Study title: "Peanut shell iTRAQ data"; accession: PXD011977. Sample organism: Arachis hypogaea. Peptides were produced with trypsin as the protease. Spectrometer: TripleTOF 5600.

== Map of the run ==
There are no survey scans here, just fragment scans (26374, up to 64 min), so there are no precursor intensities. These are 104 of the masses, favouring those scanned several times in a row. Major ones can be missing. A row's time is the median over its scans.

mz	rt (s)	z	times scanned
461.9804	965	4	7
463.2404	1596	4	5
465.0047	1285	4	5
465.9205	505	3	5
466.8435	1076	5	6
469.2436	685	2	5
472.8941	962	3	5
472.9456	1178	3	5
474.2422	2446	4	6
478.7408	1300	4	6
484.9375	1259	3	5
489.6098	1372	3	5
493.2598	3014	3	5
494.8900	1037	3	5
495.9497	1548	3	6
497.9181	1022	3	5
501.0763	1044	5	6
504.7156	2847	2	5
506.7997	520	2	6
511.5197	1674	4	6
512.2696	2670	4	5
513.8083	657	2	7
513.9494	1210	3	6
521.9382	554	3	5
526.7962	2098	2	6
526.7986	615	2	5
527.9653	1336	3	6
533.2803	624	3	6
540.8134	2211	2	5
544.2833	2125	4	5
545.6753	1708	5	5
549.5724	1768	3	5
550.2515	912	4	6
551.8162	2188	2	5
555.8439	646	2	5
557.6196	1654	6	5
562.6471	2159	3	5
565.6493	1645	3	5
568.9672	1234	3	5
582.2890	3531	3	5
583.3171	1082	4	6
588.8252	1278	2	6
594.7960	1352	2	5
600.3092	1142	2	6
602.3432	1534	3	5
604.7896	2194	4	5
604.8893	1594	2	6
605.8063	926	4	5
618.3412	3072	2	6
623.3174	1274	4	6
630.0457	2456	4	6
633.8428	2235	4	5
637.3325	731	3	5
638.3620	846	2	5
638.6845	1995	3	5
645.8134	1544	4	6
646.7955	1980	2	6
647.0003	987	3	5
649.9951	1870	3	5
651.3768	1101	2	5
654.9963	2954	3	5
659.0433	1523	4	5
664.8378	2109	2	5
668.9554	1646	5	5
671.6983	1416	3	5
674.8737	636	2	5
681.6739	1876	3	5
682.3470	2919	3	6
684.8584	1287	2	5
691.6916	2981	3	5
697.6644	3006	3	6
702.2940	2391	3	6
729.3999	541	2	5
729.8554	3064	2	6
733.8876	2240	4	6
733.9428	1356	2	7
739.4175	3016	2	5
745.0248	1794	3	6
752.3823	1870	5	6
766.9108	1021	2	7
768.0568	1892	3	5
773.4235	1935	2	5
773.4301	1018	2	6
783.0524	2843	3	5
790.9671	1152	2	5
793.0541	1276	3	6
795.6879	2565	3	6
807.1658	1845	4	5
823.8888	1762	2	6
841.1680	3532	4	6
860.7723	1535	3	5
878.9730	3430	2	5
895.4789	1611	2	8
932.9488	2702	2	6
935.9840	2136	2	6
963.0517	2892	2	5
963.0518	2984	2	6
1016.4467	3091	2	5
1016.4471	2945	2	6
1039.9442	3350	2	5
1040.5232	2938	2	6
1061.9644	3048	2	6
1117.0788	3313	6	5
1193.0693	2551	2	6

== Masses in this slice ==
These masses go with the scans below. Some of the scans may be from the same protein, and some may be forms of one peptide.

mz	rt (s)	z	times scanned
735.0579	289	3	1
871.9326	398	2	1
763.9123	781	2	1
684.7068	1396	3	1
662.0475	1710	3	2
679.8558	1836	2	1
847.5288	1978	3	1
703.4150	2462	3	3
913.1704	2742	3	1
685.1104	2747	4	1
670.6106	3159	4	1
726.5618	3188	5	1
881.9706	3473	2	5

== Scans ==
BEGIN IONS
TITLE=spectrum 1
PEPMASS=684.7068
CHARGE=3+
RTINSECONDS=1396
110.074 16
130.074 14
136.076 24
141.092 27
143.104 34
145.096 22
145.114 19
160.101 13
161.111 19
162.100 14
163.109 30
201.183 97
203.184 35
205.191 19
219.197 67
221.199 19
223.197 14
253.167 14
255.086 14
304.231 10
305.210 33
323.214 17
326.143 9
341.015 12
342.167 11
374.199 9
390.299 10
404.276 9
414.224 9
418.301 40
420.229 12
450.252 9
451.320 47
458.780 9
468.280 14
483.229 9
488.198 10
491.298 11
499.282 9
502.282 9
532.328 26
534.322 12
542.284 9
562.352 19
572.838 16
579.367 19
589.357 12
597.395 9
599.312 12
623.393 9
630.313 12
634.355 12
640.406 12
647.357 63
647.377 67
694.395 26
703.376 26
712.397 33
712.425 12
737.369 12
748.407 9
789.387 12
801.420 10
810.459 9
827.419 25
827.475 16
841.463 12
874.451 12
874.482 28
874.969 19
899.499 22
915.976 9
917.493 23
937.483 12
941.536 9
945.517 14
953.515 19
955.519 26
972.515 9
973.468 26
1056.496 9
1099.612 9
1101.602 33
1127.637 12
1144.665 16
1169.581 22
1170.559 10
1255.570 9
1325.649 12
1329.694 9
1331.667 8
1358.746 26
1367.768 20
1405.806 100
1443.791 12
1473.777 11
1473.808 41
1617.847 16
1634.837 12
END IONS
Leading candidate: [iTRAQ8plex]-INDIRVEVDDQK[iTRAQ8plex]
Chance of being right: 99%
Assignments:
451.320,y1
579.367,y2
694.395,y3
1405.806,y9
1634.837,y11
418.301,b1
532.328,b2
647.357,b3
458.780,b5(2+)
1144.665,b7
572.838,b7(2+)
1358.746,b9
1473.777,b10
801.420,b11(2+)
562.352,y2-NH3
1617.847,y11-NH3
1127.637,b7-NH3
390.299,a1
305.210,tag ion

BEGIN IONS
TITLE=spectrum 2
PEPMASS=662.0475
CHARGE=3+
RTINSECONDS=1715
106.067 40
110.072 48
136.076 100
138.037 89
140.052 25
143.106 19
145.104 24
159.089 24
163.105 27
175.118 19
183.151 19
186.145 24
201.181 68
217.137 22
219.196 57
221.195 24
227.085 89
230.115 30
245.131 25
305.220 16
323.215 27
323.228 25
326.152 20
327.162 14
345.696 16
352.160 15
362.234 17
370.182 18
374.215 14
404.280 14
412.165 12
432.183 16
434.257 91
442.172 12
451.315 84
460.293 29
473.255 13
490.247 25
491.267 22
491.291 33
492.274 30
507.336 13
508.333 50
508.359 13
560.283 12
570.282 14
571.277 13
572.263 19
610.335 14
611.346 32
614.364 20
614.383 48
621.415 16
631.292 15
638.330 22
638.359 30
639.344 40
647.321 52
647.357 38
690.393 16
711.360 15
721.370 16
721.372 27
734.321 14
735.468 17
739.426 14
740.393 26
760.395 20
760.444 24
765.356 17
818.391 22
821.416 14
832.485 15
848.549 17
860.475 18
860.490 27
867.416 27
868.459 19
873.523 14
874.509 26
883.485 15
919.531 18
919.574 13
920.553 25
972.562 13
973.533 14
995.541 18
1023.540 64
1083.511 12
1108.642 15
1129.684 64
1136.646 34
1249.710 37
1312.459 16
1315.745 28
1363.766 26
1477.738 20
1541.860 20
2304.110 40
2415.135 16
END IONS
Leading candidate: [iTRAQ8plex]-RNDGIYIINLGK[iTRAQ8plex]
Chance of being right: 99%
Assignments:
451.315,y1
508.333,y2
621.415,y3
735.468,y4
848.549,y5
690.393,b3
345.696,b3(2+)
860.490,b5
1023.540,b6
1136.646,b7
1249.710,b8
1363.766,b9
1108.642,a7
136.076,immonium Y

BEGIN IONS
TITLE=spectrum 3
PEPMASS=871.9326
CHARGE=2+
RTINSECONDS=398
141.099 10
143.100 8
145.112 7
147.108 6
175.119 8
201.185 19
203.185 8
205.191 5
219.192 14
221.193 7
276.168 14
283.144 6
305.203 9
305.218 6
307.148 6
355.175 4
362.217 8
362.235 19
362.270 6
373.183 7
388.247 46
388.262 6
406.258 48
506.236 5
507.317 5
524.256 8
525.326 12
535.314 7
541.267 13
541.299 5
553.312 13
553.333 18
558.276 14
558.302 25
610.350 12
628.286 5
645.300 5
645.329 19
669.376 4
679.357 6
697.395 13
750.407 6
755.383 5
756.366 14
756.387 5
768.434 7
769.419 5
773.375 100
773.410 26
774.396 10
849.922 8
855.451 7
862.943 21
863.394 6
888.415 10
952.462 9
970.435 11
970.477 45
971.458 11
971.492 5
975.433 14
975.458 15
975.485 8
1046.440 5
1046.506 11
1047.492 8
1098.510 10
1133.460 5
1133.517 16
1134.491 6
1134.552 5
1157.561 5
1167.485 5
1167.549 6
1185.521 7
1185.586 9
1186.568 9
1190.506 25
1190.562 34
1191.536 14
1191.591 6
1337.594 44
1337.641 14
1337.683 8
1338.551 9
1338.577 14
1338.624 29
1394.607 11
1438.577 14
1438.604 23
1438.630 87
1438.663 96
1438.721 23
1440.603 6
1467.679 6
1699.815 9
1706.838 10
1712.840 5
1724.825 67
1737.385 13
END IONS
Leading candidate: [iTRAQ8plex]-TFGSASDQSPANTR
Chance of being right: 99%
Assignments:
175.119,y1
276.168,y2
558.302,y5
645.329,y6
773.375,y7
888.415,y8
975.458,y9
1046.506,y10
1133.517,y11
1190.562,y12
1337.594,y13
406.258,b1
553.333,b2
610.350,b3
697.395,b4
768.434,b5
855.451,b6
970.477,b7
1185.586,b9
1467.679,b12
373.183,y3-NH3
541.267,y5-NH3
755.383,y7-H2O
756.366,y7-NH3
535.314,b2-H2O
750.407,b5-H2O
952.462,b7-H2O
1167.549,b9-H2O
525.326,a2
862.943,precursor-H2O(2+)

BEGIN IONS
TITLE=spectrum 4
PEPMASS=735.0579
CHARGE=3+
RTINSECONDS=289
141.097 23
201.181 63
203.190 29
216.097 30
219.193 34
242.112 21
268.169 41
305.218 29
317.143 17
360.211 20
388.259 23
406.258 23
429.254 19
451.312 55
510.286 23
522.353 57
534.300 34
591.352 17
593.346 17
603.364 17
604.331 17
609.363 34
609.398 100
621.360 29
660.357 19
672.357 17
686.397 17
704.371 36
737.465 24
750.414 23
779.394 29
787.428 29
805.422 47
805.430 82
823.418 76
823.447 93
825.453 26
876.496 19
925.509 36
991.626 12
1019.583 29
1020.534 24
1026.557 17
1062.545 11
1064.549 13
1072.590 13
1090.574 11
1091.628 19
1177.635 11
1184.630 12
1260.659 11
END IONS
Leading candidate: [iTRAQ8plex]-TQSTTPVASTTSQSAK[iTRAQ8plex]
Chance of being right: 99%
Assignments:
451.312,y1
522.353,y2
609.398,y3
925.509,y6
1026.557,y7
1184.630,y9
406.258,b1
621.360,b3
823.447,b5
1019.583,b7
1177.635,b9
604.331,b3-NH3
805.430,b5-H2O
1072.590,b8-H2O
1260.659,b10-H2O
593.346,a3
317.143,int(QST)

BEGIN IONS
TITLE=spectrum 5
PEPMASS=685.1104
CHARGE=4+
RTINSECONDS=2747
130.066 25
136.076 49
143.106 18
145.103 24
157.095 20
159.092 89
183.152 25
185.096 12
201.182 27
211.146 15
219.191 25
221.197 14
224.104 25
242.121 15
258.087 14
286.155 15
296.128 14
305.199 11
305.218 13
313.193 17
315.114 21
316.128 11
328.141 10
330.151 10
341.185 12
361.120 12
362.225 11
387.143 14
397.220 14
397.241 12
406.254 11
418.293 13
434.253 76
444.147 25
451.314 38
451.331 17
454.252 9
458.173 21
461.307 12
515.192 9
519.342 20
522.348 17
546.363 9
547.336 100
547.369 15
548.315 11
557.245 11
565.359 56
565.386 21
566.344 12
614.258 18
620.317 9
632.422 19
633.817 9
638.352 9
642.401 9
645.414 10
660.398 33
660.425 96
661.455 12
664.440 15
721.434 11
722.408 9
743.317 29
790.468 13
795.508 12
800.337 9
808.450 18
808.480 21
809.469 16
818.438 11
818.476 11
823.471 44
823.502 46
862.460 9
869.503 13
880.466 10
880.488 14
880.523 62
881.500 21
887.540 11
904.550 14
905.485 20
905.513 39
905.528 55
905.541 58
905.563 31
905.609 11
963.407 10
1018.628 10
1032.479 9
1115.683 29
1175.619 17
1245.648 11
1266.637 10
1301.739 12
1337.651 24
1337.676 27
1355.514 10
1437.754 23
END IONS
Leading candidate: [iTRAQ8plex]-EILYGPC[Carbamidomethyl]EAVWPLPSGVNK[iTRAQ8plex]
Chance of being right: 99%
Assignments:
451.314,y1
565.359,y2
664.440,y3
808.480,y5
905.541,y6
1018.628,y7
1115.683,y8
1301.739,y9
434.253,b1
547.336,b2
660.425,b3
823.471,b4
880.523,b5
1266.637,b8
1337.676,b9
790.468,y5-H2O
887.540,y6-H2O
642.401,b3-H2O
406.254,a1
519.342,a2
632.422,a3
183.152,int(PL-CO)
211.146,int(PL)
286.155,int(VW)
315.114,int(GPC[Carbamidomethyl])
341.185,int(PSGV)
361.120,int(C[Carbamidomethyl]EA)
458.173,int(PC[Carbamidomethyl]EA)
743.317,int(PC[Carbamidomethyl]EAVW)
136.076,immonium Y
159.092,immonium W

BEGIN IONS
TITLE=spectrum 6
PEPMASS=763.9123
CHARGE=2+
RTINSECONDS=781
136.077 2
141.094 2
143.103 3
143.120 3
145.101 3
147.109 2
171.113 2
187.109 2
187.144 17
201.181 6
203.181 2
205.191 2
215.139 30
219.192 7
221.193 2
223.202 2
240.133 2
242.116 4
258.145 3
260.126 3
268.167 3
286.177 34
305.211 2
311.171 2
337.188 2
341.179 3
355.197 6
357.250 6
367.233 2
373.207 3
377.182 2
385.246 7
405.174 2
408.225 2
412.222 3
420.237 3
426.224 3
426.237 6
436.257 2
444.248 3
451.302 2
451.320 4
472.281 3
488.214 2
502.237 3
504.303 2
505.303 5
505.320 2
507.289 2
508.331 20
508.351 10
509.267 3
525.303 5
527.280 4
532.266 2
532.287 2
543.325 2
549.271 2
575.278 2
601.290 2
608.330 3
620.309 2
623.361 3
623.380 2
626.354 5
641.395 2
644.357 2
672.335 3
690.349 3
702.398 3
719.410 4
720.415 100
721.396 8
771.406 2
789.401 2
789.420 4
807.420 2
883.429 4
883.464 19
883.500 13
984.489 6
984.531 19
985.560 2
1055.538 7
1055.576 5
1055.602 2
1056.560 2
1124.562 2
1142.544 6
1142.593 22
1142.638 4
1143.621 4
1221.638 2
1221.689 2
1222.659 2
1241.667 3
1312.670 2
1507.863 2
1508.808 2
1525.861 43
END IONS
Leading candidate: TLAVSATYPDGK[iTRAQ8plex]
Chance of being right: 99%
Assignments:
451.320,y1
508.331,y2
623.361,y3
720.415,y4
984.531,y6
1055.576,y7
1142.593,y8
1241.667,y9
215.139,b2
286.177,b3
385.246,b4
472.281,b5
644.357,b7
807.420,b8
702.398,y4-H2O
268.167,b3-H2O
367.233,b4-H2O
525.303,b6-H2O
626.354,b7-H2O
789.420,b8-H2O
187.144,a2
357.250,a4
171.113,int(AV)
187.109,int(VS)
240.133,int(AVS-H2O)
242.116,int(SAT-H2O)
258.145,int(AVS)
260.126,int(SAT)
136.077,immonium Y
305.211,tag ion

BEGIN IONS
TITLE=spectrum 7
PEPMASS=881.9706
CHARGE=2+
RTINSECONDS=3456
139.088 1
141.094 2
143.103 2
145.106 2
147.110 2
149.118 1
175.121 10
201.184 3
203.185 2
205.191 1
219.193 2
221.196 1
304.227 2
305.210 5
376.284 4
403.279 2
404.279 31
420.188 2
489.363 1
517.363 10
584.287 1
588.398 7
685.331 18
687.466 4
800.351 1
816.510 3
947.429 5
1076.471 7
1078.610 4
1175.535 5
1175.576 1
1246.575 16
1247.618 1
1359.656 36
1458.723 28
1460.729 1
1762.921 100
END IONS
Leading candidate: [iTRAQ8plex]-VIAVEFDTFFDR
Chance of being right: 99%
Assignments:
175.121,y1
584.287,y4
685.331,y5
800.351,y6
947.429,y7
1076.471,y8
1175.535,y9
1246.575,y10
1359.656,y11
404.279,b1
517.363,b2
588.398,b3
687.466,b4
816.510,b5
1078.610,b7
420.188,y3-NH3
376.284,a1
489.363,a2
1762.921,precursor
305.210,tag ion

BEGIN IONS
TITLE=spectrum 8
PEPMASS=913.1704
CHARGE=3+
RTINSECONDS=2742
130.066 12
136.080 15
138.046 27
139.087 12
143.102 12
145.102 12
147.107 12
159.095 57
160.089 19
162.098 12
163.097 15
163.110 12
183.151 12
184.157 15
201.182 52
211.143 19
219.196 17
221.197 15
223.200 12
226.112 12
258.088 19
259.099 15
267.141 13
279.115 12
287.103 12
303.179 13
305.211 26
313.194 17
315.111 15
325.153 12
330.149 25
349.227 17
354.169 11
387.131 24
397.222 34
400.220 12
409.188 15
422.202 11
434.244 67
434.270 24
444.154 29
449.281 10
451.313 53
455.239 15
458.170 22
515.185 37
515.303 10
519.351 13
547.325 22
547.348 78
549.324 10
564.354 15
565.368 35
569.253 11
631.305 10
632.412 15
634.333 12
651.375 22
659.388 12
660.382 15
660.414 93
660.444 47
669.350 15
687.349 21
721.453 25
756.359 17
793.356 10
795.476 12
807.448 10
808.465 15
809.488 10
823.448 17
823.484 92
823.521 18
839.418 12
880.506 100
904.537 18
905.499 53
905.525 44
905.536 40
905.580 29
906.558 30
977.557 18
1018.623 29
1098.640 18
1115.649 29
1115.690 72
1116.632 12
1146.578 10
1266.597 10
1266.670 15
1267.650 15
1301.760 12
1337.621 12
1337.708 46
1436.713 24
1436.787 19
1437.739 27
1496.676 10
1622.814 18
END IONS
The same neutral mass as scan 5, at another charge and at about the same time. Shared peaks include scan 5's b4, b5, y1, y2, y6, y7, y8 and y9.
Leading candidate: [iTRAQ8plex]-EILYGPC[Carbamidomethyl]EAVWPLPSGVNK[iTRAQ8plex]
Chance of being right: 99%
Assignments:
451.313,y1
565.368,y2
721.453,y4
905.536,y6
1018.623,y7
1115.690,y8
1301.760,y9
651.375,y9(2+)
547.348,b2
660.414,b3
823.484,b4
880.506,b5
977.557,b6
1436.713,b10
1622.814,b11
1098.640,y8-NH3
549.324,y8-H2O(2+)
519.351,a2
315.111,int(GPC[Carbamidomethyl])
387.131,int(PC[Carbamidomethyl]E)
397.222,int(WPL)
444.154,int(GPC[Carbamidomethyl]E)
458.170,int(PC[Carbamidomethyl]EA)
159.095,immonium W
305.211,tag ion

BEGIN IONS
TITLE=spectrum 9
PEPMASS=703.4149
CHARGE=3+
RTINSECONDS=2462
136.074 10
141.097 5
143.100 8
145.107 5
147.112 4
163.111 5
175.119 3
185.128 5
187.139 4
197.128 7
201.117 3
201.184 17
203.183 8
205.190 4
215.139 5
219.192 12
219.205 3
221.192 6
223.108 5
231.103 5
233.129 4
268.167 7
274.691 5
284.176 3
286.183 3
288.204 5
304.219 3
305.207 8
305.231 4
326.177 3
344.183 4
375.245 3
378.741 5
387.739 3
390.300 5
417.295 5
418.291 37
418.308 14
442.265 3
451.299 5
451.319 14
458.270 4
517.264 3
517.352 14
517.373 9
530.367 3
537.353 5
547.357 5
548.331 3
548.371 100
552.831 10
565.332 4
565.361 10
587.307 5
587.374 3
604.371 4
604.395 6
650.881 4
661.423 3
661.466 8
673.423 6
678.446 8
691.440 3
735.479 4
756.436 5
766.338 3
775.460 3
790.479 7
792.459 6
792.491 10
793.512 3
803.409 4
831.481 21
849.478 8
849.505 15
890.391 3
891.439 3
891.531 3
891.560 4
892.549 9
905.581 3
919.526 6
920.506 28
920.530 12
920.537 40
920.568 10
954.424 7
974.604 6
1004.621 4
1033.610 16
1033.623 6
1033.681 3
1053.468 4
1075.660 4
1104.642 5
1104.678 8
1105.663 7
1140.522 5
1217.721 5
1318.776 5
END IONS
Leading candidate: [iTRAQ8plex]-IVSSTGALALTEIPK[iTRAQ8plex]
Chance of being right: 99%
Assignments:
451.319,y1
548.371,y2
274.691,y2(2+)
661.466,y3
891.531,y5
1004.621,y6
1075.660,y7
418.291,b1
517.373,b2
604.395,b3
691.440,b4
792.491,b5
849.505,b6
920.537,b7
1033.623,b8
1104.642,b9
1217.721,b10
1318.776,b11
673.423,b4-H2O
831.481,b6-H2O
390.300,a1
185.128,int(AL)
197.128,int(LT-H2O)
215.139,int(LT)
344.183,int(LTE)

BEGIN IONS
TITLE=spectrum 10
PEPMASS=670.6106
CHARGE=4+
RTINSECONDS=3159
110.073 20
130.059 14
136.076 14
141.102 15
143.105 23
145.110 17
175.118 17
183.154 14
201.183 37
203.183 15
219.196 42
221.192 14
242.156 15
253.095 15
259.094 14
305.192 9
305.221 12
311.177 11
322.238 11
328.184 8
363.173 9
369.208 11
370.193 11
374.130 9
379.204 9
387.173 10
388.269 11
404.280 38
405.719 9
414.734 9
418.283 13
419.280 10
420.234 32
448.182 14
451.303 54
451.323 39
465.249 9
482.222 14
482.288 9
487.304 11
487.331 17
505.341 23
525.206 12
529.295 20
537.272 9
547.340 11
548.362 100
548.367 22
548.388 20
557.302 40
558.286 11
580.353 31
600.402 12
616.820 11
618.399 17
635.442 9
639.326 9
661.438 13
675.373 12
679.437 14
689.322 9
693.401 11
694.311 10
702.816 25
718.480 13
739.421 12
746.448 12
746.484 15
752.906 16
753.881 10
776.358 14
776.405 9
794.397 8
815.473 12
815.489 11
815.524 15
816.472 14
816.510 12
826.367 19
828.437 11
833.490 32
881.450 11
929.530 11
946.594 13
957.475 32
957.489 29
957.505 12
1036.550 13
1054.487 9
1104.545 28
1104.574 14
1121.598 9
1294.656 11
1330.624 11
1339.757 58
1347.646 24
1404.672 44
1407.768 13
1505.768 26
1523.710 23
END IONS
Leading candidate: [iTRAQ8plex]-DHISAEFQDGFLQIIIPK[iTRAQ8plex]
Chance of being right: 99%
Assignments:
451.323,y1
548.367,y2
420.234,b1
557.302,b2
379.204,b4(2+)
828.437,b5
414.734,b5(2+)
957.489,b6
1104.574,b7
616.820,b8(2+)
1347.646,b9
1404.672,b10
776.358,b11(2+)
405.719,b5-H2O(2+)
1330.624,b9-NH3
529.295,a2
448.182,int(FQDG)
110.073,immonium H

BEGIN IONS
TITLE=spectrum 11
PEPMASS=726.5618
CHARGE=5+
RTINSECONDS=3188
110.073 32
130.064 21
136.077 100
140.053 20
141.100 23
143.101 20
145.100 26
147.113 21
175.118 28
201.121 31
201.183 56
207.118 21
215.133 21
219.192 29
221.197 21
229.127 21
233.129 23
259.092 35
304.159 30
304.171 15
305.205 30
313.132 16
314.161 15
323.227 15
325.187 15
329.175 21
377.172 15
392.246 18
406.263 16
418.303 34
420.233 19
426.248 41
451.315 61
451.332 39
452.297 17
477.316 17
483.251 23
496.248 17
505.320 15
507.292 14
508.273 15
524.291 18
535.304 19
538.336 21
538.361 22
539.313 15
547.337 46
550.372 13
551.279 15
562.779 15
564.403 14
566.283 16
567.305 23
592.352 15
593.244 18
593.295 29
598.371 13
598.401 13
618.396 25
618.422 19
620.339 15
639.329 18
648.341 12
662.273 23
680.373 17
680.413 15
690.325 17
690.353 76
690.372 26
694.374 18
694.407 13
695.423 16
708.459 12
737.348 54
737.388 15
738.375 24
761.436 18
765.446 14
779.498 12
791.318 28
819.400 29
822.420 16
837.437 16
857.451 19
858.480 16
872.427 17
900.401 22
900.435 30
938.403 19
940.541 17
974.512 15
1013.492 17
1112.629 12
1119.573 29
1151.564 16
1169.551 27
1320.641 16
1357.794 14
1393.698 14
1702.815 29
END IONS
Leading candidate: [iTRAQ8plex]-TESDYLSSVVQPLAPVQGGEFSTLEPPSFSR
Chance of being right: 90%
Assignments:
175.118,y1
496.248,y4
593.295,y5
690.353,y6
819.400,y7
406.263,b1
535.304,b2
737.348,b4
900.435,b5
1013.492,b6
508.273,y9-H2O(2+)
690.325,y12-NH3(2+)
1169.551,b8-H2O
872.427,a5
325.187,int(VQP)
136.077,immonium Y

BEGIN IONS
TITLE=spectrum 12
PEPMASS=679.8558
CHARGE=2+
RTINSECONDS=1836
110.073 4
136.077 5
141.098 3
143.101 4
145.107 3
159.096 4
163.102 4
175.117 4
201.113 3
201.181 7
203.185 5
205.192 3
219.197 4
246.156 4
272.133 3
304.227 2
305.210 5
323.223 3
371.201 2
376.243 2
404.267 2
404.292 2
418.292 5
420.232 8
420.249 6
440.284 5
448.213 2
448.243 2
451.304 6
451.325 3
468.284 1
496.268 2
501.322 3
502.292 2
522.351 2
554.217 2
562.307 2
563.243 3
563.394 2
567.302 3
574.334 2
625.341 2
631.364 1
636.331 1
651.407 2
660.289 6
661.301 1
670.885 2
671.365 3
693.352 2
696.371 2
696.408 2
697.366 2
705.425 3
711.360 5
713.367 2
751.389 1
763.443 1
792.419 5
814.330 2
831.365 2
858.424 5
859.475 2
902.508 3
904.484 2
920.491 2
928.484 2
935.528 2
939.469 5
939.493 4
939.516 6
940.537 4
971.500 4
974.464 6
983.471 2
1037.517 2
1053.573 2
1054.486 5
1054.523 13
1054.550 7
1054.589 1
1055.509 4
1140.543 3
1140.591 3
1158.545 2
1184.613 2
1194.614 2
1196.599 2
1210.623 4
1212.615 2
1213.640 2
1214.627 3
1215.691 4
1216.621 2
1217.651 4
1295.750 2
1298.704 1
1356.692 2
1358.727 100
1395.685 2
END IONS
Leading candidate: [iTRAQ8plex]-DFSGFIVNR
Chance of being right: 90%
Assignments:
175.117,y1
792.419,y7
939.493,y8
420.232,b1
567.302,b2
711.360,b4
858.424,b5
971.500,b6
1184.613,b8
272.133,y2-NH3
371.201,y3-NH3
631.364,y5-NH3
636.331,b3-H2O
693.352,b4-H2O
671.365,precursor-NH3(2+)
1358.727,precursor
305.210,tag ion

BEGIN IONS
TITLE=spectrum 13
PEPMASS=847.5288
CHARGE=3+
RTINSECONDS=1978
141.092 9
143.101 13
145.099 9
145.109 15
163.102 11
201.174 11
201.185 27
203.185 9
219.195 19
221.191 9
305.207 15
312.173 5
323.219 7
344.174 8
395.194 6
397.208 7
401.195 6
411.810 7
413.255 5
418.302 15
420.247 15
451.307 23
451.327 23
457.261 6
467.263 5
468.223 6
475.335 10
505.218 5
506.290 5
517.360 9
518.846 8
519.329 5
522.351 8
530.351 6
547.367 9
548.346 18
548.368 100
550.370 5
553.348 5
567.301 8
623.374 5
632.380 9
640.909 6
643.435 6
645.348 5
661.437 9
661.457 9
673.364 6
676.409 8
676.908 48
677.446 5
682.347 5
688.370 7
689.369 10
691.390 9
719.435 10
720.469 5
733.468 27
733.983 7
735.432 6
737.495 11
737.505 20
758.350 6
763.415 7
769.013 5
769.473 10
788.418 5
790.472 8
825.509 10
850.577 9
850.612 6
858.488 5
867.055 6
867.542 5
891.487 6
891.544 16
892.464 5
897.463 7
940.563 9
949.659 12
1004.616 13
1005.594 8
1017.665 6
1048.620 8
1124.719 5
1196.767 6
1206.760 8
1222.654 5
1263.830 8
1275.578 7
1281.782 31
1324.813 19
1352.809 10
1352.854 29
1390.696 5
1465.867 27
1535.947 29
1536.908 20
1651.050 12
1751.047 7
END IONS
Relative to scan 9, the neutral mass is about 432.34 Da heavier. Recurring here: that scan's y1, y2, y3, y5 and y6. Shifted by that mass: scan 9's b7 to 1352.854 (b8 here).
Leading candidate: [iTRAQ8plex]-K[iTRAQ8plex]IVSSTGALALTEIPK[iTRAQ8plex]
Chance of being right: 99%
Assignments:
451.327,y1
548.368,y2
661.457,y3
891.544,y5
1004.616,y6
737.505,b1
850.612,b2
949.659,b3
475.335,b3(2+)
518.846,b4(2+)
1281.782,b7
1352.854,b8
676.908,b8(2+)
733.468,b9(2+)
825.509,b11(2+)
1751.047,b12
940.563,b13(2+)
1206.760,b6-H2O
867.055,b12-H2O(2+)
867.542,b12-NH3(2+)
457.261,int(LTEI)

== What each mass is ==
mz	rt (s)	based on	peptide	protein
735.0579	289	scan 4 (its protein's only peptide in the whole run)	[iTRAQ8plex]-TQSTTPVASTTSQSAK[iTRAQ8plex]	Arf-GAP domain-containing protein (A0A444Y4L8) (rests on one peptide)
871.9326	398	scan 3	[iTRAQ8plex]-TFGSASDQSPANTR	SHSP domain-containing protein (A0A444YEY7)
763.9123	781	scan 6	TLAVSATYPDGK[iTRAQ8plex]	Lectin (A0A444XSL0)
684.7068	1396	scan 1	[iTRAQ8plex]-INDIRVEVDDQK[iTRAQ8plex]	SHSP domain-containing protein (A0A444YEY7)
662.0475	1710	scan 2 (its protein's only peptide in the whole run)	[iTRAQ8plex]-RNDGIYIINLGK[iTRAQ8plex]	Small ribosomal subunit protein uS2 (A0A445EGC9) (rests on one peptide)
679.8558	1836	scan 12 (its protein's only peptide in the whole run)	[iTRAQ8plex]-DFSGFIVNR	3-hydroxybutyryl-CoA dehydrogenase (A0A445DYE4) (rests on one peptide)
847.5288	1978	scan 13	[iTRAQ8plex]-K[iTRAQ8plex]IVSSTGALALTEIPK[iTRAQ8plex]	Dihydrolipoyl dehydrogenase (A0A445AW73)
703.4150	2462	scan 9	[iTRAQ8plex]-IVSSTGALALTEIPK[iTRAQ8plex]	Dihydrolipoyl dehydrogenase (A0A445AW73)
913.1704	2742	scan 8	[iTRAQ8plex]-EILYGPC[Carbamidomethyl]EAVWPLPSGVNK[iTRAQ8plex]	SHSP domain-containing protein (A0A444YEY7)
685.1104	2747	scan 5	[iTRAQ8plex]-EILYGPC[Carbamidomethyl]EAVWPLPSGVNK[iTRAQ8plex]	SHSP domain-containing protein (A0A444YEY7)
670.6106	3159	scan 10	[iTRAQ8plex]-DHISAEFQDGFLQIIIPK[iTRAQ8plex]	SHSP domain-containing protein (A0A444YEY7)
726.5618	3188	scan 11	[iTRAQ8plex]-TESDYLSSVVQPLAPVQGGEFSTLEPPSFSR	SHSP domain-containing protein (A0A444YEY7)
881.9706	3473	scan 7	[iTRAQ8plex]-VIAVEFDTFFDR	a variant or close relative of Lectin (A0A444XSL0)

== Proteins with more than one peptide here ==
- Scans 1, 3, 5, 8, 10 and 11: 5 peptides of SHSP domain-containing protein (Ahy_B07g088599, A0A444YEY7). These scans cover residues 76-89, 117-147, 191-202 and 231-267 of its 268 residues.
- Scans 6 and 7: 2 peptides of Lectin (Ahy_B09g098987, A0A444XSL0) or of its close relatives.
- Scans 9 and 13: 2 peptides of Dihydrolipoyl dehydrogenase (Ahy_B01g055422, A0A445AW73). These scans cover residues 202-217 of its 509 residues.